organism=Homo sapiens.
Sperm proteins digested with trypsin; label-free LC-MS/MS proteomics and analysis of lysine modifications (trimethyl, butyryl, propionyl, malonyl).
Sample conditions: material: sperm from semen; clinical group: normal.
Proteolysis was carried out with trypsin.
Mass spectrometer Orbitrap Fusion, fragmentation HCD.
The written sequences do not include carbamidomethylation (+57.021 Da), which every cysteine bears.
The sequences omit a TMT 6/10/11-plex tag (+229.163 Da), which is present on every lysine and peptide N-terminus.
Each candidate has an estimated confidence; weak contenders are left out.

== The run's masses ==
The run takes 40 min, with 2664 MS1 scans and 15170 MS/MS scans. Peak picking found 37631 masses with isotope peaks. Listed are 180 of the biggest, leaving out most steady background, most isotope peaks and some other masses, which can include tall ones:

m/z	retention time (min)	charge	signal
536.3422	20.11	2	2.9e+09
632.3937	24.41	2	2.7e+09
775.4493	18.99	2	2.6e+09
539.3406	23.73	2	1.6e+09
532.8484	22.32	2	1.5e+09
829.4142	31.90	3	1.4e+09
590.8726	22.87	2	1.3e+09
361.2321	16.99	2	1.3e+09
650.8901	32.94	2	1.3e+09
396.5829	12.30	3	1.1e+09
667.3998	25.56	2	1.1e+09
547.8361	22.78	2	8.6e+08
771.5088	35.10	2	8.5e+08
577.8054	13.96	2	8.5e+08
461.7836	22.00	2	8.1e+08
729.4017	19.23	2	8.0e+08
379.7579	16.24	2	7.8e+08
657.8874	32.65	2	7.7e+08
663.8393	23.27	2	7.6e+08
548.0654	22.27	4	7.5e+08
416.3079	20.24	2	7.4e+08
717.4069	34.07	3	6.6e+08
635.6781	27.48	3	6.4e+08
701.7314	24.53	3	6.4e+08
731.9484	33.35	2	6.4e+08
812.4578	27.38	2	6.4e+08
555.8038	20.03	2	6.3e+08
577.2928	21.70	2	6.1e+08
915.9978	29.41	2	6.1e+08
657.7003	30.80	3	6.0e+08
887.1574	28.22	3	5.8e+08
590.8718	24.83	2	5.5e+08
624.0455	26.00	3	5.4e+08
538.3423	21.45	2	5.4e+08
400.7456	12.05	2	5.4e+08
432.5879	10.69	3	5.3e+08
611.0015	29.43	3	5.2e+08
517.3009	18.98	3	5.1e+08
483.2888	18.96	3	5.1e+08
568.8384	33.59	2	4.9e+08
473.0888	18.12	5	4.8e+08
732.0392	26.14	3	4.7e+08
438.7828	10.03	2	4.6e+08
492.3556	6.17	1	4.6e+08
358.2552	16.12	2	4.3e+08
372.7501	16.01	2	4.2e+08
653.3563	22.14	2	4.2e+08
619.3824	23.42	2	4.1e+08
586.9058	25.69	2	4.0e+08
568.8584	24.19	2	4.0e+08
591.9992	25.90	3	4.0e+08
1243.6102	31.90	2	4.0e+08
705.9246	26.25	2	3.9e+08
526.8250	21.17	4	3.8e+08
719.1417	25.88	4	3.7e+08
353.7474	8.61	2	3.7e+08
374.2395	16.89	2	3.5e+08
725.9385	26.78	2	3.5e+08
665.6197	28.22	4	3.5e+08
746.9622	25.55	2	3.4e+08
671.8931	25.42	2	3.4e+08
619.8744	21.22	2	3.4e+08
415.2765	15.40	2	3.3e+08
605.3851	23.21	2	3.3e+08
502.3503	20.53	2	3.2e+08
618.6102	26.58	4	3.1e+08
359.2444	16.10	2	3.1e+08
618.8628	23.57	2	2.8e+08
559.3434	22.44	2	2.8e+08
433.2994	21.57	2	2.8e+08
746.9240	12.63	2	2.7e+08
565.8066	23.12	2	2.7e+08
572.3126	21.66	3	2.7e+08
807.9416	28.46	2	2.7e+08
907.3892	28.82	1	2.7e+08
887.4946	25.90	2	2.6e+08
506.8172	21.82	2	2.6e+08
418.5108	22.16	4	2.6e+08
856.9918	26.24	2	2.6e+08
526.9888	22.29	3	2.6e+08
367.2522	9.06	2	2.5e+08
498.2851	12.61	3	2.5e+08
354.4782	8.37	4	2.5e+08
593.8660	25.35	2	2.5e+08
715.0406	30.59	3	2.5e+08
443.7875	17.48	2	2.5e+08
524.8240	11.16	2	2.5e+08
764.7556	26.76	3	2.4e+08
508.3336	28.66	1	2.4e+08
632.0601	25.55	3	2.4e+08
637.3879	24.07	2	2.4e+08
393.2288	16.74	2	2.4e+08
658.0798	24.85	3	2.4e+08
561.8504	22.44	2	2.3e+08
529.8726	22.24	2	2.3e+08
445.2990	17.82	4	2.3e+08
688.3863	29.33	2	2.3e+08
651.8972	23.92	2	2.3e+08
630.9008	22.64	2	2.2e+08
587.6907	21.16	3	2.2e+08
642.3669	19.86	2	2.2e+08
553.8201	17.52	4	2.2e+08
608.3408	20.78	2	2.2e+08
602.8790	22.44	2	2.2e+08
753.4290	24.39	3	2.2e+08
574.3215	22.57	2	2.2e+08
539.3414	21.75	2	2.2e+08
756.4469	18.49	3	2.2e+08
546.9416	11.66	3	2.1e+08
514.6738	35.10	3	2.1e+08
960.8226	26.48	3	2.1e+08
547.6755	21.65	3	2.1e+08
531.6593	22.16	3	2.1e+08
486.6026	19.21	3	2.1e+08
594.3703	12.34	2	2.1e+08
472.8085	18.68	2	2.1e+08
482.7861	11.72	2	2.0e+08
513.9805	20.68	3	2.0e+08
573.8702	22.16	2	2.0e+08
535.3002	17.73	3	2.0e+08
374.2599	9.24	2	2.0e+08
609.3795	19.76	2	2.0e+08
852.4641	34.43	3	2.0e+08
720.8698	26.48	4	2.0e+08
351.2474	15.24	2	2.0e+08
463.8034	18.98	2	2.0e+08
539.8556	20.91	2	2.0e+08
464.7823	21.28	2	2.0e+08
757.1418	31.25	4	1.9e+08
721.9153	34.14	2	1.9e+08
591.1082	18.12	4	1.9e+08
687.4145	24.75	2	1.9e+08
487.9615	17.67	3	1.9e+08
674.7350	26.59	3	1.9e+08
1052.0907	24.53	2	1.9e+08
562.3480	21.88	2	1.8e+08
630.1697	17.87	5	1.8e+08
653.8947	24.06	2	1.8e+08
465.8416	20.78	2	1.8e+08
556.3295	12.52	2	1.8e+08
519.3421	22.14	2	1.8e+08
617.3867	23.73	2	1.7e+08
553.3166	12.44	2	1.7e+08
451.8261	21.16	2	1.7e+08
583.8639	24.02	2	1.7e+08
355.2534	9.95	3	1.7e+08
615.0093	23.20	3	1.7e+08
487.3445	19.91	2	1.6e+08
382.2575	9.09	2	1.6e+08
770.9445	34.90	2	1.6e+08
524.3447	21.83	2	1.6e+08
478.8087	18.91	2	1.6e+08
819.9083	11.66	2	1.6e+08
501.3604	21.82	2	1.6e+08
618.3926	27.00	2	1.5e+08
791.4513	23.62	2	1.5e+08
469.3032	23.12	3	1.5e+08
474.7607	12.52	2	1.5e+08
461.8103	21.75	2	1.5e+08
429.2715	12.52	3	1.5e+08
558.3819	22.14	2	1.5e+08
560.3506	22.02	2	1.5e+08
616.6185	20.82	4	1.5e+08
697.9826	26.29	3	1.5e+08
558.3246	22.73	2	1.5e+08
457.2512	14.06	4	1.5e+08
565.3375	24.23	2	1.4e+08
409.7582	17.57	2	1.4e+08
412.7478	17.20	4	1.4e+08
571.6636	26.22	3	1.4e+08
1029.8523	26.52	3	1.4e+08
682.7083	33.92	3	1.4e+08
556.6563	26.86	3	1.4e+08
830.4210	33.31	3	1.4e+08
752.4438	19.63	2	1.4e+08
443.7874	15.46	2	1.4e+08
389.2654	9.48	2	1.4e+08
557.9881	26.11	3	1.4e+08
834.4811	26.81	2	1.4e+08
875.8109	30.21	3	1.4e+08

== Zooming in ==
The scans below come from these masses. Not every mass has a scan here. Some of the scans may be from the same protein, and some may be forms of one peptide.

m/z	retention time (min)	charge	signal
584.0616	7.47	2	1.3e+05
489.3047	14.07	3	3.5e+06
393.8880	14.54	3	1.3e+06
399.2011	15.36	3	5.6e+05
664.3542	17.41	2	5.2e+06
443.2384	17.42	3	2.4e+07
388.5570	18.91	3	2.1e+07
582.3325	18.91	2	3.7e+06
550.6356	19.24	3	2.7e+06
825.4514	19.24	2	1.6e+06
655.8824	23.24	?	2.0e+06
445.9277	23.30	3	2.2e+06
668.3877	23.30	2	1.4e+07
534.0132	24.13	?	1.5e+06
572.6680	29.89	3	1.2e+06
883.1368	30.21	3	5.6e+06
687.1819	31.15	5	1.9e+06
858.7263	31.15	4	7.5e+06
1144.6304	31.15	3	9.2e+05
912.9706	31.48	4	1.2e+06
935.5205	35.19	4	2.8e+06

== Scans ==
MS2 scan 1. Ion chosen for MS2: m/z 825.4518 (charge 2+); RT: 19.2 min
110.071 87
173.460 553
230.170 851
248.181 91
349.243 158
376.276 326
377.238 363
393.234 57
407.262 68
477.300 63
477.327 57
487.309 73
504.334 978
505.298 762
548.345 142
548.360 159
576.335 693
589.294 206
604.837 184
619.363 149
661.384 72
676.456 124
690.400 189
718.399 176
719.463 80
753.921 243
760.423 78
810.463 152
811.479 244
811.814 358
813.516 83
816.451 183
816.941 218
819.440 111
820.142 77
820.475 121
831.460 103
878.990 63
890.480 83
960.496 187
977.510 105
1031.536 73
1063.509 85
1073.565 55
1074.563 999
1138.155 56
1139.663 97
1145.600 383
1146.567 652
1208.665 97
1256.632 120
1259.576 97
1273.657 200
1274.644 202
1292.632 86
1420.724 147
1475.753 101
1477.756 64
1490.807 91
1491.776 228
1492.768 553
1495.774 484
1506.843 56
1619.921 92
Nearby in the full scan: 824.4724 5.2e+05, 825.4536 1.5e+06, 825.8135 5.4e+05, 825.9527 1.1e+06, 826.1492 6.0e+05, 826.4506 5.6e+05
Assigned peaks: {"y1+ +K": 376.276, "y2+ +Q": 504.334, "y3+ +N(+0.98)": 619.363, "y4+ +A": 690.400, "y5+ +E": 819.440, "y6+ +A": 890.480, "y7+ +S": 977.510, "y8+ +P": 1074.563, "y9+ +A": 1145.600, "y10+ +Q": 1273.657, "b1+ +F": 377.238, "b2+ +Q": 505.298, "b3+ +A": 576.335, "b5+ +PS": 760.423, "b6+ +A": 831.460, "b7+ +E": 960.496, "b8+ +A": 1031.536, "b9+ +N(+0.98)": 1146.567, "y2-NH3+": 487.309, "a1+": 349.243, "a2+": 477.300, "a3+": 548.345, "precursor-H2O++": 816.451, "precursor-NH3++": 816.941, "whole tag": 230.170}
Best candidate: FQAPSAEAN(+0.98)QK (99%)
Source protein: Actin-related protein T2 (ACTRT2, Q8TDY3)

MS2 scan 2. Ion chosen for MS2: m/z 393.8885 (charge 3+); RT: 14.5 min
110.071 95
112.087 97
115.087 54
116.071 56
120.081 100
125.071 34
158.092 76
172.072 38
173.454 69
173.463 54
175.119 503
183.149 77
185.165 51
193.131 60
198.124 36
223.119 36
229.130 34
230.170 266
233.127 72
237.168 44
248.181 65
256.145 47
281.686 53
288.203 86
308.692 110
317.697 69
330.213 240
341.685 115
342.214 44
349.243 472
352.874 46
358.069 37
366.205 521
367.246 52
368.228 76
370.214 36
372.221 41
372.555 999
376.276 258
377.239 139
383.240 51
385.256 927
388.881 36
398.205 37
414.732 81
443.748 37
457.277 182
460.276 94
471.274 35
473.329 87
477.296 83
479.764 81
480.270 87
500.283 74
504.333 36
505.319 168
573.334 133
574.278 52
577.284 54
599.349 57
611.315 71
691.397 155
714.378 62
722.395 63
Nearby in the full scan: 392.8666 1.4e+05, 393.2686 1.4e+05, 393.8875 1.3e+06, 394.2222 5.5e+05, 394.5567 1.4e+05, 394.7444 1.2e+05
Assigned peaks: {"y1+ +R": 175.119, "y2+ +I": 288.203, "y3+ +P": 385.256, "y3++": 193.131, "y4+ +D": 500.283, "b1+ +F": 377.239, "b4++ +M(+15.99)RD": 398.205, "y1-NH3+": 158.092, "y3-H2O+": 367.246, "y3-NH3+": 368.228, "b2-CH4SO+": 460.276, "a1+": 349.243, "precursor-CH4SO+++": 372.555, "imm R-NH3": 112.087, "imm F": 120.081, "whole tag": 230.170}
Best candidate: FM(+15.99)RDPIR (99%)
Source protein: Eukaryotic initiation factor 4A-II (EIF4A2, Q14240) (or a close relative)

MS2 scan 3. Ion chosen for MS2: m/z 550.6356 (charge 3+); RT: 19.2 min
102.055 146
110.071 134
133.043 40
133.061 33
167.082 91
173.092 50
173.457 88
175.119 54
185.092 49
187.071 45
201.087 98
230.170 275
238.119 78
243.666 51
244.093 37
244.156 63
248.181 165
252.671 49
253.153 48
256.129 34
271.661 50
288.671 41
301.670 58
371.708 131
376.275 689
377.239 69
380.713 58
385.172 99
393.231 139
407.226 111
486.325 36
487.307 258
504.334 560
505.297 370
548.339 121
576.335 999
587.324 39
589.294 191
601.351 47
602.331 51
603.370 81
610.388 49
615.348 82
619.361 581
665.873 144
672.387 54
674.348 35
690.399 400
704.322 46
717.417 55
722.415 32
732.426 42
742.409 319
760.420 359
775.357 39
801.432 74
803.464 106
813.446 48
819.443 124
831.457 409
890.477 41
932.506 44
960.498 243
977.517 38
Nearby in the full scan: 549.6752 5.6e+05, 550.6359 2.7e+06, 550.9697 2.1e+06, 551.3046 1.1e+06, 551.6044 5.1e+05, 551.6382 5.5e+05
The same neutral mass as scan 1, in a different charge state and at about the same time. Shared peaks include that scan's b7+, y1+, y2+, y3+, y4+, y5+, y6+ and y7+.
Assigned peaks: {"y1+ +K": 376.275, "y2+ +Q": 504.334, "y2++": 252.671, "y3+ +N(+0.98)": 619.361, "y4+ +A": 690.399, "y5+ +E": 819.443, "y6+ +A": 890.477, "y7+ +S": 977.517, "b1+ +F": 377.239, "b2+ +Q": 505.297, "b3+ +A": 576.335, "b5+ +PS": 760.420, "b6+ +A": 831.457, "b7+ +E": 960.498, "y2-H2O+": 486.325, "y2-NH3+": 487.307, "y2-NH3++": 244.156, "y3-H2O+": 601.351, "y3-NH3+": 602.331, "y3-NH3++": 301.670, "y4-H2O+": 672.387, "y5-H2O+": 801.432, "b5-H2O+": 742.409, "b6-H2O+": 813.446, "a3+": 548.339, "a5+": 732.426, "a6+": 803.464, "a7+": 932.506, "int(PS-H2O)": 167.082, "int(AE-CO)": 173.092, "int(PS)": 185.092, "int(AN(+0.98))": 187.071, "int(AE)": 201.087, "int(APS-H2O)": 238.119, "int(N(+0.98)Q)": 244.093, "int(APS)": 256.129, "int(PSAE)": 385.172, "imm E": 102.055, "whole tag": 230.170}
Best candidate: FQAPSAEAN(+0.98)QK (99%)
Source protein: Actin-related protein T2 (ACTRT2, Q8TDY3)

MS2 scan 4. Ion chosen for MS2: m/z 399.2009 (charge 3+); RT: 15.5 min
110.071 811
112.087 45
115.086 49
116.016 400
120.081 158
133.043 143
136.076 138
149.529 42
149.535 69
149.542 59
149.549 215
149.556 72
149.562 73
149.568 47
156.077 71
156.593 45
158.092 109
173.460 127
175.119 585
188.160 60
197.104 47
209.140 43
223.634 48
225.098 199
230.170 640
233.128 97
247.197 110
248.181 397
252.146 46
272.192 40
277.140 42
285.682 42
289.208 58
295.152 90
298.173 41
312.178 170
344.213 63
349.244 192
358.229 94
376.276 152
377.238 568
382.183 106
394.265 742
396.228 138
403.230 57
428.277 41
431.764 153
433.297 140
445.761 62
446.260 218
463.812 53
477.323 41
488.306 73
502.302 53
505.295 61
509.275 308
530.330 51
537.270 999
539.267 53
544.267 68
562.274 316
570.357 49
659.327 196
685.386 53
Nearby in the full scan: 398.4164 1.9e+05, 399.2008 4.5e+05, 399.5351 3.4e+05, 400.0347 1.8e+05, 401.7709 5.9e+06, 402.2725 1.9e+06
Assigned peaks: {"y1+ +R": 175.119, "y2+ +H": 312.178, "y2++": 156.593, "y4+ +YS": 562.274, "y5+ +P": 659.327, "b1+ +F": 377.238, "b2+ +C": 537.270, "y1-NH3+": 158.092, "y2-NH3+": 295.152, "y3-NH3+": 382.183, "y4-H2O+": 544.267, "a1+": 349.244, "a2+": 509.275, "int(SH-CO)": 197.104, "int(SH)": 225.098, "imm H": 110.071, "imm R-NH3": 112.087, "imm F": 120.081, "imm C(cam)": 133.043, "imm Y": 136.076, "whole tag": 230.170}
Best candidate: FCPYSHR (95%)
Source protein: Glutathione S-transferase omega-2 (GSTO2, Q9H4Y5)

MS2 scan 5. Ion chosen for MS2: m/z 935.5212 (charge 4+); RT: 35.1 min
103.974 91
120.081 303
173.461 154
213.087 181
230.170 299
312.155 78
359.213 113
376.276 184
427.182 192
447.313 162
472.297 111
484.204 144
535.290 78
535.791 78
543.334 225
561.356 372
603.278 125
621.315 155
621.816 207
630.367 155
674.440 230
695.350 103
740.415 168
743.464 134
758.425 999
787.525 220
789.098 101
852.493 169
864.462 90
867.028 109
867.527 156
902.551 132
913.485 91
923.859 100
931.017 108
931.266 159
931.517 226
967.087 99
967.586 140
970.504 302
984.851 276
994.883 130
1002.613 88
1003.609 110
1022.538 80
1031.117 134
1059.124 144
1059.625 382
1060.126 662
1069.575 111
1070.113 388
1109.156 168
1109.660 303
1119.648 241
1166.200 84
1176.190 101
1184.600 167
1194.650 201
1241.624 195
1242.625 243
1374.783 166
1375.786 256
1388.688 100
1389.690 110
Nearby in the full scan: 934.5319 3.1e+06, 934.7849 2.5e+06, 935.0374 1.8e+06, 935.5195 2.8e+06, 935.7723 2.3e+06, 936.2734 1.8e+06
Assigned peaks: {"y1+ +K": 376.276, "y2+ +A": 447.313, "y3+ +N": 561.356, "y4+ +I": 674.440, "y5+ +I": 787.525, "y6+ +D": 902.551, "y16++": 1070.113, "y17++ +V": 1119.648, "y18++ +L": 1176.190, "y20+++ +GF": 852.493, "y22+++ +VD": 923.859, "b1+ +E": 359.213, "b2+ +L": 472.297, "b3+ +A": 543.334, "b4+ +S": 630.367, "b5+ +Q": 758.425, "b7+ +PD": 970.504, "b8+ +V": 1069.575, "b9+ +D": 1184.600, "b10+ +G": 1241.624, "b11+ +F": 1388.688, "b5-H2O+": 740.415, "precursor-H2O++++": 931.017, "precursor-NH3++++": 931.266, "int(PD)": 213.087, "int(PDV)": 312.155, "int(PDVD)": 427.182, "int(PDVDG)": 484.204, "imm F": 120.081, "whole tag": 230.170, "precursor-NH3++++ iso1": 931.517, "b10+ iso1": 1242.625, "b11+ iso1": 1389.690}
Best candidate: ELASQPDVDGFLVGGASLKPEFVDIINAK plus a sodium ion in place of a proton (+21.982 Da), site not determined (90%)
Source protein: Triosephosphate isomerase (TPI1, P60174)

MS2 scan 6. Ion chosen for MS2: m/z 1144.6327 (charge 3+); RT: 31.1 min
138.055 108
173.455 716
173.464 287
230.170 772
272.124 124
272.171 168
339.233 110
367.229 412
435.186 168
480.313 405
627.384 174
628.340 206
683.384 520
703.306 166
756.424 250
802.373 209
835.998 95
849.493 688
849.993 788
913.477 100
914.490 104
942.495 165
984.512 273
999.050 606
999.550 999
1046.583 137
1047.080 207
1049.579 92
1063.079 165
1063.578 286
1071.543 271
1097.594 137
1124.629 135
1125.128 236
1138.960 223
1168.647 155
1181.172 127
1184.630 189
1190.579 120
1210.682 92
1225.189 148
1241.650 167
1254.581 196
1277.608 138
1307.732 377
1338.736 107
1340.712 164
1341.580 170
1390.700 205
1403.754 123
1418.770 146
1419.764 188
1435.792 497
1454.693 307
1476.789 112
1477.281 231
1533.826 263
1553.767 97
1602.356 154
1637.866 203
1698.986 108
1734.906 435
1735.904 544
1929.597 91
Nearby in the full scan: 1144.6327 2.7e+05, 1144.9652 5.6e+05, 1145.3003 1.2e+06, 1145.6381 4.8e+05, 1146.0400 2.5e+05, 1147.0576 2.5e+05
Assigned peaks: {"y2+ +PR": 272.171, "y6+": 683.384, "y8+ +TE": 913.477, "y9+ +A": 984.512, "y10+ +L": 1097.594, "y11+ +L": 1210.682, "y12+ +P": 1307.732, "y13+ +Q": 1435.792, "y16+ +PSD": 1734.906, "y17++ +K": 1046.583, "y19++ +GV": 1124.629, "y20++ +L": 1181.172, "y22++ +WE": 1338.736, "y24++ +FE": 1476.789, "b1+ +H": 367.229, "b2+ +L": 480.313, "b3+ +F": 627.384, "b4+ +E": 756.424, "b6+ +WE": 1071.543, "b7+ +L": 1184.630, "b8+ +G": 1241.650, "b9+ +V": 1340.712, "b10++ +K": 849.493, "b13++ +PSD": 999.050, "b14++ +Q": 1063.079, "y13-NH3+": 1418.770, "a1+": 339.233, "precursor-NH3+++": 1138.960, "whole tag": 230.170, "b10++ iso1": 849.993, "b13++ iso1": 999.550, "y17++ iso1": 1047.080, "b14++ iso1": 1063.578, "y19++ iso1": 1125.128, "y13-NH3+ iso1": 1419.764, "y24++ iso1": 1477.281, "y16+ iso1": 1735.904}
Best candidate: HLFEWELGVKPSDQPLLATEPSLNPR (99%)
Source protein: Actin-related protein T2 (ACTRT2, Q8TDY3)

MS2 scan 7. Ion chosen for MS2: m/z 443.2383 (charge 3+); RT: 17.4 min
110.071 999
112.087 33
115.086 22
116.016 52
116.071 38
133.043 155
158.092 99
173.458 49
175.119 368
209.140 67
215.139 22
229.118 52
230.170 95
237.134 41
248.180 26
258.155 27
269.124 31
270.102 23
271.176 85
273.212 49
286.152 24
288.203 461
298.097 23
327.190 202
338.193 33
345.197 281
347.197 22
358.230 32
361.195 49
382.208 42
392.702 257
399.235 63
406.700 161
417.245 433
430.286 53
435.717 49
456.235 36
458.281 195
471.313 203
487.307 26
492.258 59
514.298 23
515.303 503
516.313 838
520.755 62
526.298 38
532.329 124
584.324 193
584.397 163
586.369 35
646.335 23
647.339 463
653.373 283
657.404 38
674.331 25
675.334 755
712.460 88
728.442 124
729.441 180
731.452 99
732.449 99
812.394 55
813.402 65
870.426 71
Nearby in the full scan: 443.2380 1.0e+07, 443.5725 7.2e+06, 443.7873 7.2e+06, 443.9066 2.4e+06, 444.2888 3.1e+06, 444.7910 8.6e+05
Assigned peaks: {"y1+ +R": 175.119, "y2+ +L": 288.203, "y3+ +E": 417.245, "y4+ +V": 516.313, "y5+ +H": 653.373, "y5++": 327.190, "y6+ +C": 813.402, "y7+ +G": 870.426, "y7++": 435.717, "y8++ +L": 492.258, "b1+ +D": 345.197, "b2+ +L": 458.281, "b3+ +G": 515.303, "b4+ +C": 675.334, "b5+ +H": 812.394, "b5++": 406.700, "b6++ +V": 456.235, "b7++ +E": 520.755, "y1-NH3+": 158.092, "y2-NH3+": 271.176, "y3-H2O+": 399.235, "a2+": 430.286, "a3+": 487.307, "a4+": 647.339, "int(HV-CO)": 209.140, "int(VE)": 229.118, "int(HV)": 237.134, "int(CH-CO)": 270.102, "int(CH)": 298.097, "imm H": 110.071, "imm R-NH3": 112.087, "imm C(cam)": 133.043, "whole tag": 230.170}
Best candidate: DLGCHVELR (99%)
Source protein: Armadillo repeat-containing protein 6 (ARMC6, Q6NXE6)

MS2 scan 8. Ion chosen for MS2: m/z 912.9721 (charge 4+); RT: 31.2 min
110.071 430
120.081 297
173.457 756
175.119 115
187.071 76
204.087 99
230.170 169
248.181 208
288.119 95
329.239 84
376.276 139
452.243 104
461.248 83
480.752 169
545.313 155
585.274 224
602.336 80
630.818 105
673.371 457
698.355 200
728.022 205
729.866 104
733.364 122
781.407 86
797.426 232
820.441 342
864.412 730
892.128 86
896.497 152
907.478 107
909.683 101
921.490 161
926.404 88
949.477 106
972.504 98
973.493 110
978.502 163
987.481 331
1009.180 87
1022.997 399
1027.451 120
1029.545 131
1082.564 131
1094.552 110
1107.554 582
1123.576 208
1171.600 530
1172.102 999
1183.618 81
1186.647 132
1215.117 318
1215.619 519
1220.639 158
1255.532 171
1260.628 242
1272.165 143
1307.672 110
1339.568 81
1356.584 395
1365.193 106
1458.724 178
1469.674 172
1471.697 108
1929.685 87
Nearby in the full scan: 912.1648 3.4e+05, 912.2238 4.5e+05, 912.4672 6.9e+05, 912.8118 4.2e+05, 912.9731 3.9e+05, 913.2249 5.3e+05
Assigned peaks: {"y1+ +R": 175.119, "y5+": 585.274, "y6+ +L": 698.355, "y7+ +V": 797.426, "y8+ +V": 896.497, "y9+ +W": 1082.564, "y10+ +T": 1183.618, "y13+ +CGA": 1471.697, "y15++ +KD": 972.504, "y17++ +MI": 1094.552, "y19++ +PG": 1171.600, "y19+++": 781.407, "y20++ +S": 1215.117, "b1+ +V": 329.239, "b3+ +TN(+0.98)": 545.313, "b4+ +G": 602.336, "b5+ +A": 673.371, "b6+ +F": 820.441, "b7+ +T": 921.490, "b8+ +G": 978.502, "b9+ +E": 1107.554, "b10+ +I": 1220.639, "b11+ +S": 1307.672, "int(TGE)": 288.119, "imm H": 110.071, "imm F": 120.081, "whole tag": 230.170, "y19++ iso1": 1172.102, "y20++ iso1": 1215.619}
Best candidate: VTN(+0.98)GAFTGEISPGMIKDCGATWVVLGHSER (98%)
Source protein: Triosephosphate isomerase (TPI1, P60174)

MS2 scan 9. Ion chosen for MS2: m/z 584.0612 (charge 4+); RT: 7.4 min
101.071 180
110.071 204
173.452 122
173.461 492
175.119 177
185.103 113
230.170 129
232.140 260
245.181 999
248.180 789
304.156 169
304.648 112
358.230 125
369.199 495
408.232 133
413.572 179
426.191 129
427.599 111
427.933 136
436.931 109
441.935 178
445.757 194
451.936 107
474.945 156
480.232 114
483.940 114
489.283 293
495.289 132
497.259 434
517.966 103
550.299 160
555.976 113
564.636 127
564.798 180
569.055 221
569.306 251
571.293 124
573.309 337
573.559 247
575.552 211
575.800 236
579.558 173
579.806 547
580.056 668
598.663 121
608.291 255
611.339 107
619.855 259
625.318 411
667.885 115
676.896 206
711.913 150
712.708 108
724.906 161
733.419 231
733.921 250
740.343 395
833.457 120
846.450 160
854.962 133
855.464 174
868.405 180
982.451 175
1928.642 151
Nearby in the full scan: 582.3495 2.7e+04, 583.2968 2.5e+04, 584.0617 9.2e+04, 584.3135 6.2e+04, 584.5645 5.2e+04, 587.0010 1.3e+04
Assigned peaks: -
Best candidate: no peptide assigned

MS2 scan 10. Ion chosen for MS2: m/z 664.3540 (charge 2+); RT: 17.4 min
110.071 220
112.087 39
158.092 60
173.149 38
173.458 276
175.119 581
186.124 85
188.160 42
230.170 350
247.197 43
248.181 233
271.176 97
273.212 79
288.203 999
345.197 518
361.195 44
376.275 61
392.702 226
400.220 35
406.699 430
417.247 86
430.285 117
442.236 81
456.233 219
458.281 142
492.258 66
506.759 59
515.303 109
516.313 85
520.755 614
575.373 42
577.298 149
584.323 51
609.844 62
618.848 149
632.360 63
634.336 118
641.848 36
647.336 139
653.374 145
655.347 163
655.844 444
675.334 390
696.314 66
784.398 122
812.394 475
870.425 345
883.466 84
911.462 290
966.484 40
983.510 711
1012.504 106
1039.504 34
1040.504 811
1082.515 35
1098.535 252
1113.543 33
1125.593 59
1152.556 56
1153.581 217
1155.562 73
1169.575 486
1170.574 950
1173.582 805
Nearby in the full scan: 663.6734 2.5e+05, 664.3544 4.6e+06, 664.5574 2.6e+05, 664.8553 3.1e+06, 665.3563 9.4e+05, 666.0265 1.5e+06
Same neutral mass as scan 7, in a different charge state and at about the same time. Recurring here: scan 7's b7++, y1+, y2+, y3+, y4+, y5+, y7+ and y8++.
Assigned peaks: {"y1+ +R": 175.119, "y2+ +L": 288.203, "y3+ +E": 417.247, "y4+ +V": 516.313, "y5+ +H": 653.374, "y7+ +GC": 870.425, "y8+ +L": 983.510, "y8++": 492.258, "b1+ +D": 345.197, "b2+ +L": 458.281, "b3+ +G": 515.303, "b4+ +C": 675.334, "b5+ +H": 812.394, "b5++": 406.699, "b6+ +V": 911.462, "b6++": 456.233, "b7+ +E": 1040.504, "b7++": 520.755, "b8+ +L": 1153.581, "b8++": 577.298, "y1-NH3+": 158.092, "y2-NH3+": 271.176, "y3-NH3+": 400.220, "y8-NH3+": 966.484, "a2+": 430.285, "a4+": 647.336, "a5+": 784.398, "a6+": 883.466, "a7+": 1012.504, "a8+": 1125.593, "precursor-H2O++": 655.347, "precursor-NH3++": 655.844, "imm H": 110.071, "imm R-NH3": 112.087, "whole tag": 230.170}
Best candidate: DLGCHVELR (99%)
Source protein: Armadillo repeat-containing protein 6 (ARMC6, Q6NXE6)

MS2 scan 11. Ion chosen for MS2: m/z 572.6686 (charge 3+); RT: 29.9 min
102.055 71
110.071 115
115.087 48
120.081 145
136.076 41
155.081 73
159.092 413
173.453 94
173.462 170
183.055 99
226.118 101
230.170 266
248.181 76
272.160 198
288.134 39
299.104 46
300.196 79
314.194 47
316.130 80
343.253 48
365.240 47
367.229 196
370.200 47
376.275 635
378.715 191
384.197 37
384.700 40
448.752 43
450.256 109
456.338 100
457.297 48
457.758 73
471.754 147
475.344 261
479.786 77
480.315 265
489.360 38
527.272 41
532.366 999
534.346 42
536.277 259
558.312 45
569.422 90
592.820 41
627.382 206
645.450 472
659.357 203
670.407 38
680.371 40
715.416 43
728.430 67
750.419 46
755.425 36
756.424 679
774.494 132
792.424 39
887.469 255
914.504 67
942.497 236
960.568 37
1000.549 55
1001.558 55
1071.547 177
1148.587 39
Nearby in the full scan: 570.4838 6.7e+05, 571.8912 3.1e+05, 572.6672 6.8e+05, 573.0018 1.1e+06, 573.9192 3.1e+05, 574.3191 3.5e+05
Compared with scan 6, this peptide measures about 1715.89 Da lighter. The peaks in common include scan 6's b1+, b2+, b3+, b4+ and b6+.
Assigned peaks: {"y1+ +K": 376.275, "y2+ +V": 475.344, "y3+ +G": 532.366, "y4+ +L": 645.450, "y5+ +E": 774.494, "y6+ +W": 960.568, "b1+ +H": 367.229, "b2+ +L": 480.315, "b3+ +F": 627.382, "b3++": 314.194, "b4+ +E": 756.424, "b4++": 378.715, "b5+ +W": 942.497, "b5++": 471.754, "b6+ +E": 1071.547, "b6++": 536.277, "b7++ +L": 592.820, "b6-H2O++": 527.272, "a4+": 728.430, "a5+": 914.504, "int(EW-CO)": 288.134, "int(EW)": 316.130, "imm E": 102.055, "imm H": 110.071, "imm F": 120.081, "imm W": 159.092, "whole tag": 230.170}
Best candidate: HLFEWELGVK (99%)
Source protein: Actin-related protein T2 (ACTRT2, Q8TDY3)

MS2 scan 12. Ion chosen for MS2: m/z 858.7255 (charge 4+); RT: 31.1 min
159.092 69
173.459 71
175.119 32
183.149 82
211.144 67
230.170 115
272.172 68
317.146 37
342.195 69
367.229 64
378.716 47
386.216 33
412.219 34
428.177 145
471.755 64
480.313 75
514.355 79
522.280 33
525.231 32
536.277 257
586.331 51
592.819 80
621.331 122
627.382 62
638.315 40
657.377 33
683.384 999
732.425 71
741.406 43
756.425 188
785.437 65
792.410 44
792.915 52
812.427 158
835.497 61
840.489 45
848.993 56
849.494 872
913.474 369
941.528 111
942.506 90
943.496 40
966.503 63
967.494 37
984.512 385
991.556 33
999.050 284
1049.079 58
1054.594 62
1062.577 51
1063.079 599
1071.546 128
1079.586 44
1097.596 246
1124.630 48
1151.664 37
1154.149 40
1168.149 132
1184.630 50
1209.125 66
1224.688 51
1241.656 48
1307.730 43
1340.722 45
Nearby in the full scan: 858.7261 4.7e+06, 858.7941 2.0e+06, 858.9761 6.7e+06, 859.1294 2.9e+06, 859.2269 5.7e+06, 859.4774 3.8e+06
Same neutral mass as scan 6, in a different charge state and at about the same time. Shared peaks include that scan's b14++, y2+, y6+, y8+, y9+, y10+, y12+ and y19++.
Assigned peaks: {"y1+ +R": 175.119, "y2+ +P": 272.172, "y3+ +N": 386.216, "y5+ +SL": 586.331, "y6+ +P": 683.384, "y6++": 342.195, "y7+ +E": 812.427, "y8+ +T": 913.474, "y9+ +A": 984.512, "y10+ +L": 1097.596, "y12+ +PL": 1307.730, "y19++": 1124.630, "b1+ +H": 367.229, "b2+ +L": 480.313, "b3+ +F": 627.382, "b4+ +E": 756.425, "b4++": 378.716, "b5+ +W": 942.506, "b5++": 471.755, "b6+ +E": 1071.546, "b6++": 536.277, "b7+ +L": 1184.630, "b7++": 592.819, "b8+ +G": 1241.656, "b8++": 621.331, "b9+ +V": 1340.722, "b10++ +K": 849.494, "b12++ +PS": 941.528, "b13++ +D": 999.050, "b14++ +Q": 1063.079, "b15+++ +P": 741.406, "b16++ +L": 1168.149, "b17++ +L": 1224.688, "y9-H2O+": 966.503, "y9-NH3+": 967.494, "y10-H2O+": 1079.586, "int(PL-CO)": 183.149, "int(PL)": 211.144, "int(PSLN)": 412.219, "int(PSDQ)": 428.177, "int(GVK)": 514.355, "int(PSDQP)": 525.231, "int(PSDQPL)": 638.315, "int(KPSD)": 657.377, "imm W": 159.092, "whole tag": 230.170}
Best candidate: HLFEWELGVKPSDQPLLATEPSLNPR (99%)
Source protein: Actin-related protein T2 (ACTRT2, Q8TDY3)

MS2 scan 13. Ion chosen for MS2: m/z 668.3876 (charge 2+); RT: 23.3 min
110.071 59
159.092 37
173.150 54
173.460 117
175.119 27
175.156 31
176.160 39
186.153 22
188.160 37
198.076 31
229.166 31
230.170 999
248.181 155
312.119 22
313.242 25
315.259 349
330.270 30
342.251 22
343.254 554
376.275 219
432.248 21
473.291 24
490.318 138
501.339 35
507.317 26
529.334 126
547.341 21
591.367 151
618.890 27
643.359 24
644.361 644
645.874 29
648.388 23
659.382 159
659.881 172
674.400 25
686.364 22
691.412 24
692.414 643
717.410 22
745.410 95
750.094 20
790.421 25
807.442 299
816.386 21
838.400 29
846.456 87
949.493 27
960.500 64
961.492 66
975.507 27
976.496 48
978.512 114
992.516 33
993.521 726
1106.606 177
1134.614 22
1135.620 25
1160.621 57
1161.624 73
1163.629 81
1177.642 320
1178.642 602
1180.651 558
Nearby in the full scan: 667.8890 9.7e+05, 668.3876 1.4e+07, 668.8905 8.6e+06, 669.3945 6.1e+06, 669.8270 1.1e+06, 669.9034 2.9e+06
Assigned peaks: {"y1+ +K": 376.275, "y2+ +N": 490.318, "y3+ +T": 591.367, "y4+ +T": 692.414, "y5+ +D": 807.442, "y6+ +W": 993.521, "b1+ +I": 343.254, "b2+ +W": 529.334, "b3+ +D": 644.361, "b4+ +T": 745.410, "b5+ +T": 846.456, "b6+ +N": 960.500, "y2-NH3+": 473.291, "y4-H2O+": 674.400, "y5-NH3+": 790.421, "y6-H2O+": 975.507, "y6-NH3+": 976.496, "a1+": 315.259, "a2+": 501.339, "a4+": 717.410, "precursor-H2O++": 659.382, "precursor-NH3++": 659.881, "imm W": 159.092, "whole tag": 230.170}
Best candidate: IWDTTNK (99%)
Source protein: POC1 centriolar protein homolog B (POC1B, Q8TC44)

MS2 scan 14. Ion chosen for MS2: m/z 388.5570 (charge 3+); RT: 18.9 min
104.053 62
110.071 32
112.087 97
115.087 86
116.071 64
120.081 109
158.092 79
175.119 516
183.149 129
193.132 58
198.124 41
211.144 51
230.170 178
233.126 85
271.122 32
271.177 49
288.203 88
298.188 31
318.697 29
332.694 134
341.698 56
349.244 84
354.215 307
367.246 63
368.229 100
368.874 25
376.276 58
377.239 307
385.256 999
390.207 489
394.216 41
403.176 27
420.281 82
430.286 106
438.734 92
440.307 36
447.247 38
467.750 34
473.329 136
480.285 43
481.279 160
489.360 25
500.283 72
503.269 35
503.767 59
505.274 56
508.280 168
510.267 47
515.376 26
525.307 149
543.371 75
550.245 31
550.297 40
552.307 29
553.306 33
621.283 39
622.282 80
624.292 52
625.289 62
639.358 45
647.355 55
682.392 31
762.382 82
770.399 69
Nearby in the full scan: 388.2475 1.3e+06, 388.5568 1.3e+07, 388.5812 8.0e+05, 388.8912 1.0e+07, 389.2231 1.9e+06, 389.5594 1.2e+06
Relative to scan 2, the neutral mass is about 15.99 Da lighter. Shared peaks include scan 2's b1+, y1+, y2+, y3+, y3++ and y4+. Moved by the same mass, divided by the ion's charge: scan 2's b4++ to 390.207.
Assigned peaks: {"y1+ +R": 175.119, "y2+ +I": 288.203, "y3+ +P": 385.256, "y3++": 193.132, "y4+ +D": 500.283, "y6++ +MR": 394.216, "b1+ +F": 377.239, "b2+ +M": 508.280, "b3++ +R": 332.694, "b4++ +D": 390.207, "b5++ +P": 438.734, "y1-NH3+": 158.092, "y2-NH3+": 271.177, "y3-H2O+": 367.246, "y3-NH3+": 368.229, "y5-NH3+": 639.358, "y6-NH3+": 770.399, "b3-NH3+": 647.355, "b4-NH3+": 762.382, "a1+": 349.244, "a2+": 480.285, "int(PI-CO)": 183.149, "int(PI)": 211.144, "int(MRD)": 403.176, "imm M": 104.053, "imm R-NH3": 112.087, "imm F": 120.081, "whole tag": 230.170}
Best candidate: FMRDPIR (99%)
Source protein: Eukaryotic initiation factor 4A-II (EIF4A2, Q14240) (or a close relative)

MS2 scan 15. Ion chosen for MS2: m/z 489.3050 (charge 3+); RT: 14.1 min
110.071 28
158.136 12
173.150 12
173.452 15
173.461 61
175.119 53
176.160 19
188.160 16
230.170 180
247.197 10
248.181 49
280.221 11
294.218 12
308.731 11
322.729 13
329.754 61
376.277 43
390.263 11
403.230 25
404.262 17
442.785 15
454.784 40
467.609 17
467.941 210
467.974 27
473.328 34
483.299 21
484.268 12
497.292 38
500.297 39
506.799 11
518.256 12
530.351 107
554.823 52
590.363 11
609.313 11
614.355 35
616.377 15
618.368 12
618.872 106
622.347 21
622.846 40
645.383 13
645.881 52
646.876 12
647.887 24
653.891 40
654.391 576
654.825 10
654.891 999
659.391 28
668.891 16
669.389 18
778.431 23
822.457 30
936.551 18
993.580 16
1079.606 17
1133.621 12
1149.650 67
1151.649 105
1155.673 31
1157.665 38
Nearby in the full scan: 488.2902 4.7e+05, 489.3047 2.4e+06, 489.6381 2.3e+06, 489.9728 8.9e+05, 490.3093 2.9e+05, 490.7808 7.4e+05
Assigned peaks: {"y1+ +K": 376.277, "y2+ +P": 473.328, "y3+ +G": 530.351, "y4+ +E": 659.391, "y5+ +Y": 822.457, "y6++ +K": 590.363, "b2++ +GK": 322.729, "b3++ +Y": 404.262, "b4+ +E": 936.551, "b5+ +G": 993.580, "b5++": 497.292, "precursor-H2O+++": 483.299, "whole tag": 230.170}
Best candidate: GKYEGPK (90%)
Source protein: 5'-nucleotidase domain-containing protein 1 (NT5DC1, Q5TFE4)

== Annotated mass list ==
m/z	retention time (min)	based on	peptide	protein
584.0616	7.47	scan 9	unlabelled	-
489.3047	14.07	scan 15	GKYEGPK	NT5DC1
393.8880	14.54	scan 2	FM(+15.99)RDPIR	EIF4A2 (or a close relative)
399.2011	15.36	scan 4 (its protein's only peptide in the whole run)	FCPYSHR	GSTO2 (rests on one peptide)
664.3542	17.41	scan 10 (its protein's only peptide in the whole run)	DLGCHVELR	ARMC6 (rests on one peptide)
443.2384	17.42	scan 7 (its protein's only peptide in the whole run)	DLGCHVELR	ARMC6 (rests on one peptide)
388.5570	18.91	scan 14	FMRDPIR	EIF4A2 (or a close relative)
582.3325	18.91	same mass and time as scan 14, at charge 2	FMRDPIR	EIF4A2 (or a close relative)
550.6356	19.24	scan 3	FQAPSAEAN(+0.98)QK	ACTRT2
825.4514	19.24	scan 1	FQAPSAEAN(+0.98)QK	ACTRT2
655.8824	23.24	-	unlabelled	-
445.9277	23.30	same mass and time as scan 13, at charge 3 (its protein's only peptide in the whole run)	IWDTTNK	POC1B (rests on one peptide)
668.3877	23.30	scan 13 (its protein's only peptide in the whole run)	IWDTTNK	POC1B (rests on one peptide)
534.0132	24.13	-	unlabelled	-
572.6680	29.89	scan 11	HLFEWELGVK	ACTRT2
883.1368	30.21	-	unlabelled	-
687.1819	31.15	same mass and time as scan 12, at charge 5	HLFEWELGVKPSDQPLLATEPSLNPR	ACTRT2
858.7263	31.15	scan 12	HLFEWELGVKPSDQPLLATEPSLNPR	ACTRT2
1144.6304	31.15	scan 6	HLFEWELGVKPSDQPLLATEPSLNPR	ACTRT2
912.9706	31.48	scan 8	VTN(+0.98)GAFTGEISPGMIKDCGATWVVLGHSER	TPI1
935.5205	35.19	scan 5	ELASQPDVDGFLVGGASLKPEFVDIINAK with a sodium ion in place of a proton (+21.982 Da) (unlocalised)	TPI1

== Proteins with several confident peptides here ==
- Scans 1, 3, 6, 11 and 12: 3 peptides of Actin-related protein T2 (ACTRT2, Q8TDY3). These scans cover residues 44-54 and 92-117 of its 377 residues.
- Scans 5 and 8: 2 peptides of Triosephosphate isomerase (TPI1, P60174). These scans cover residues 70-99 and 220-248 of its 249 residues.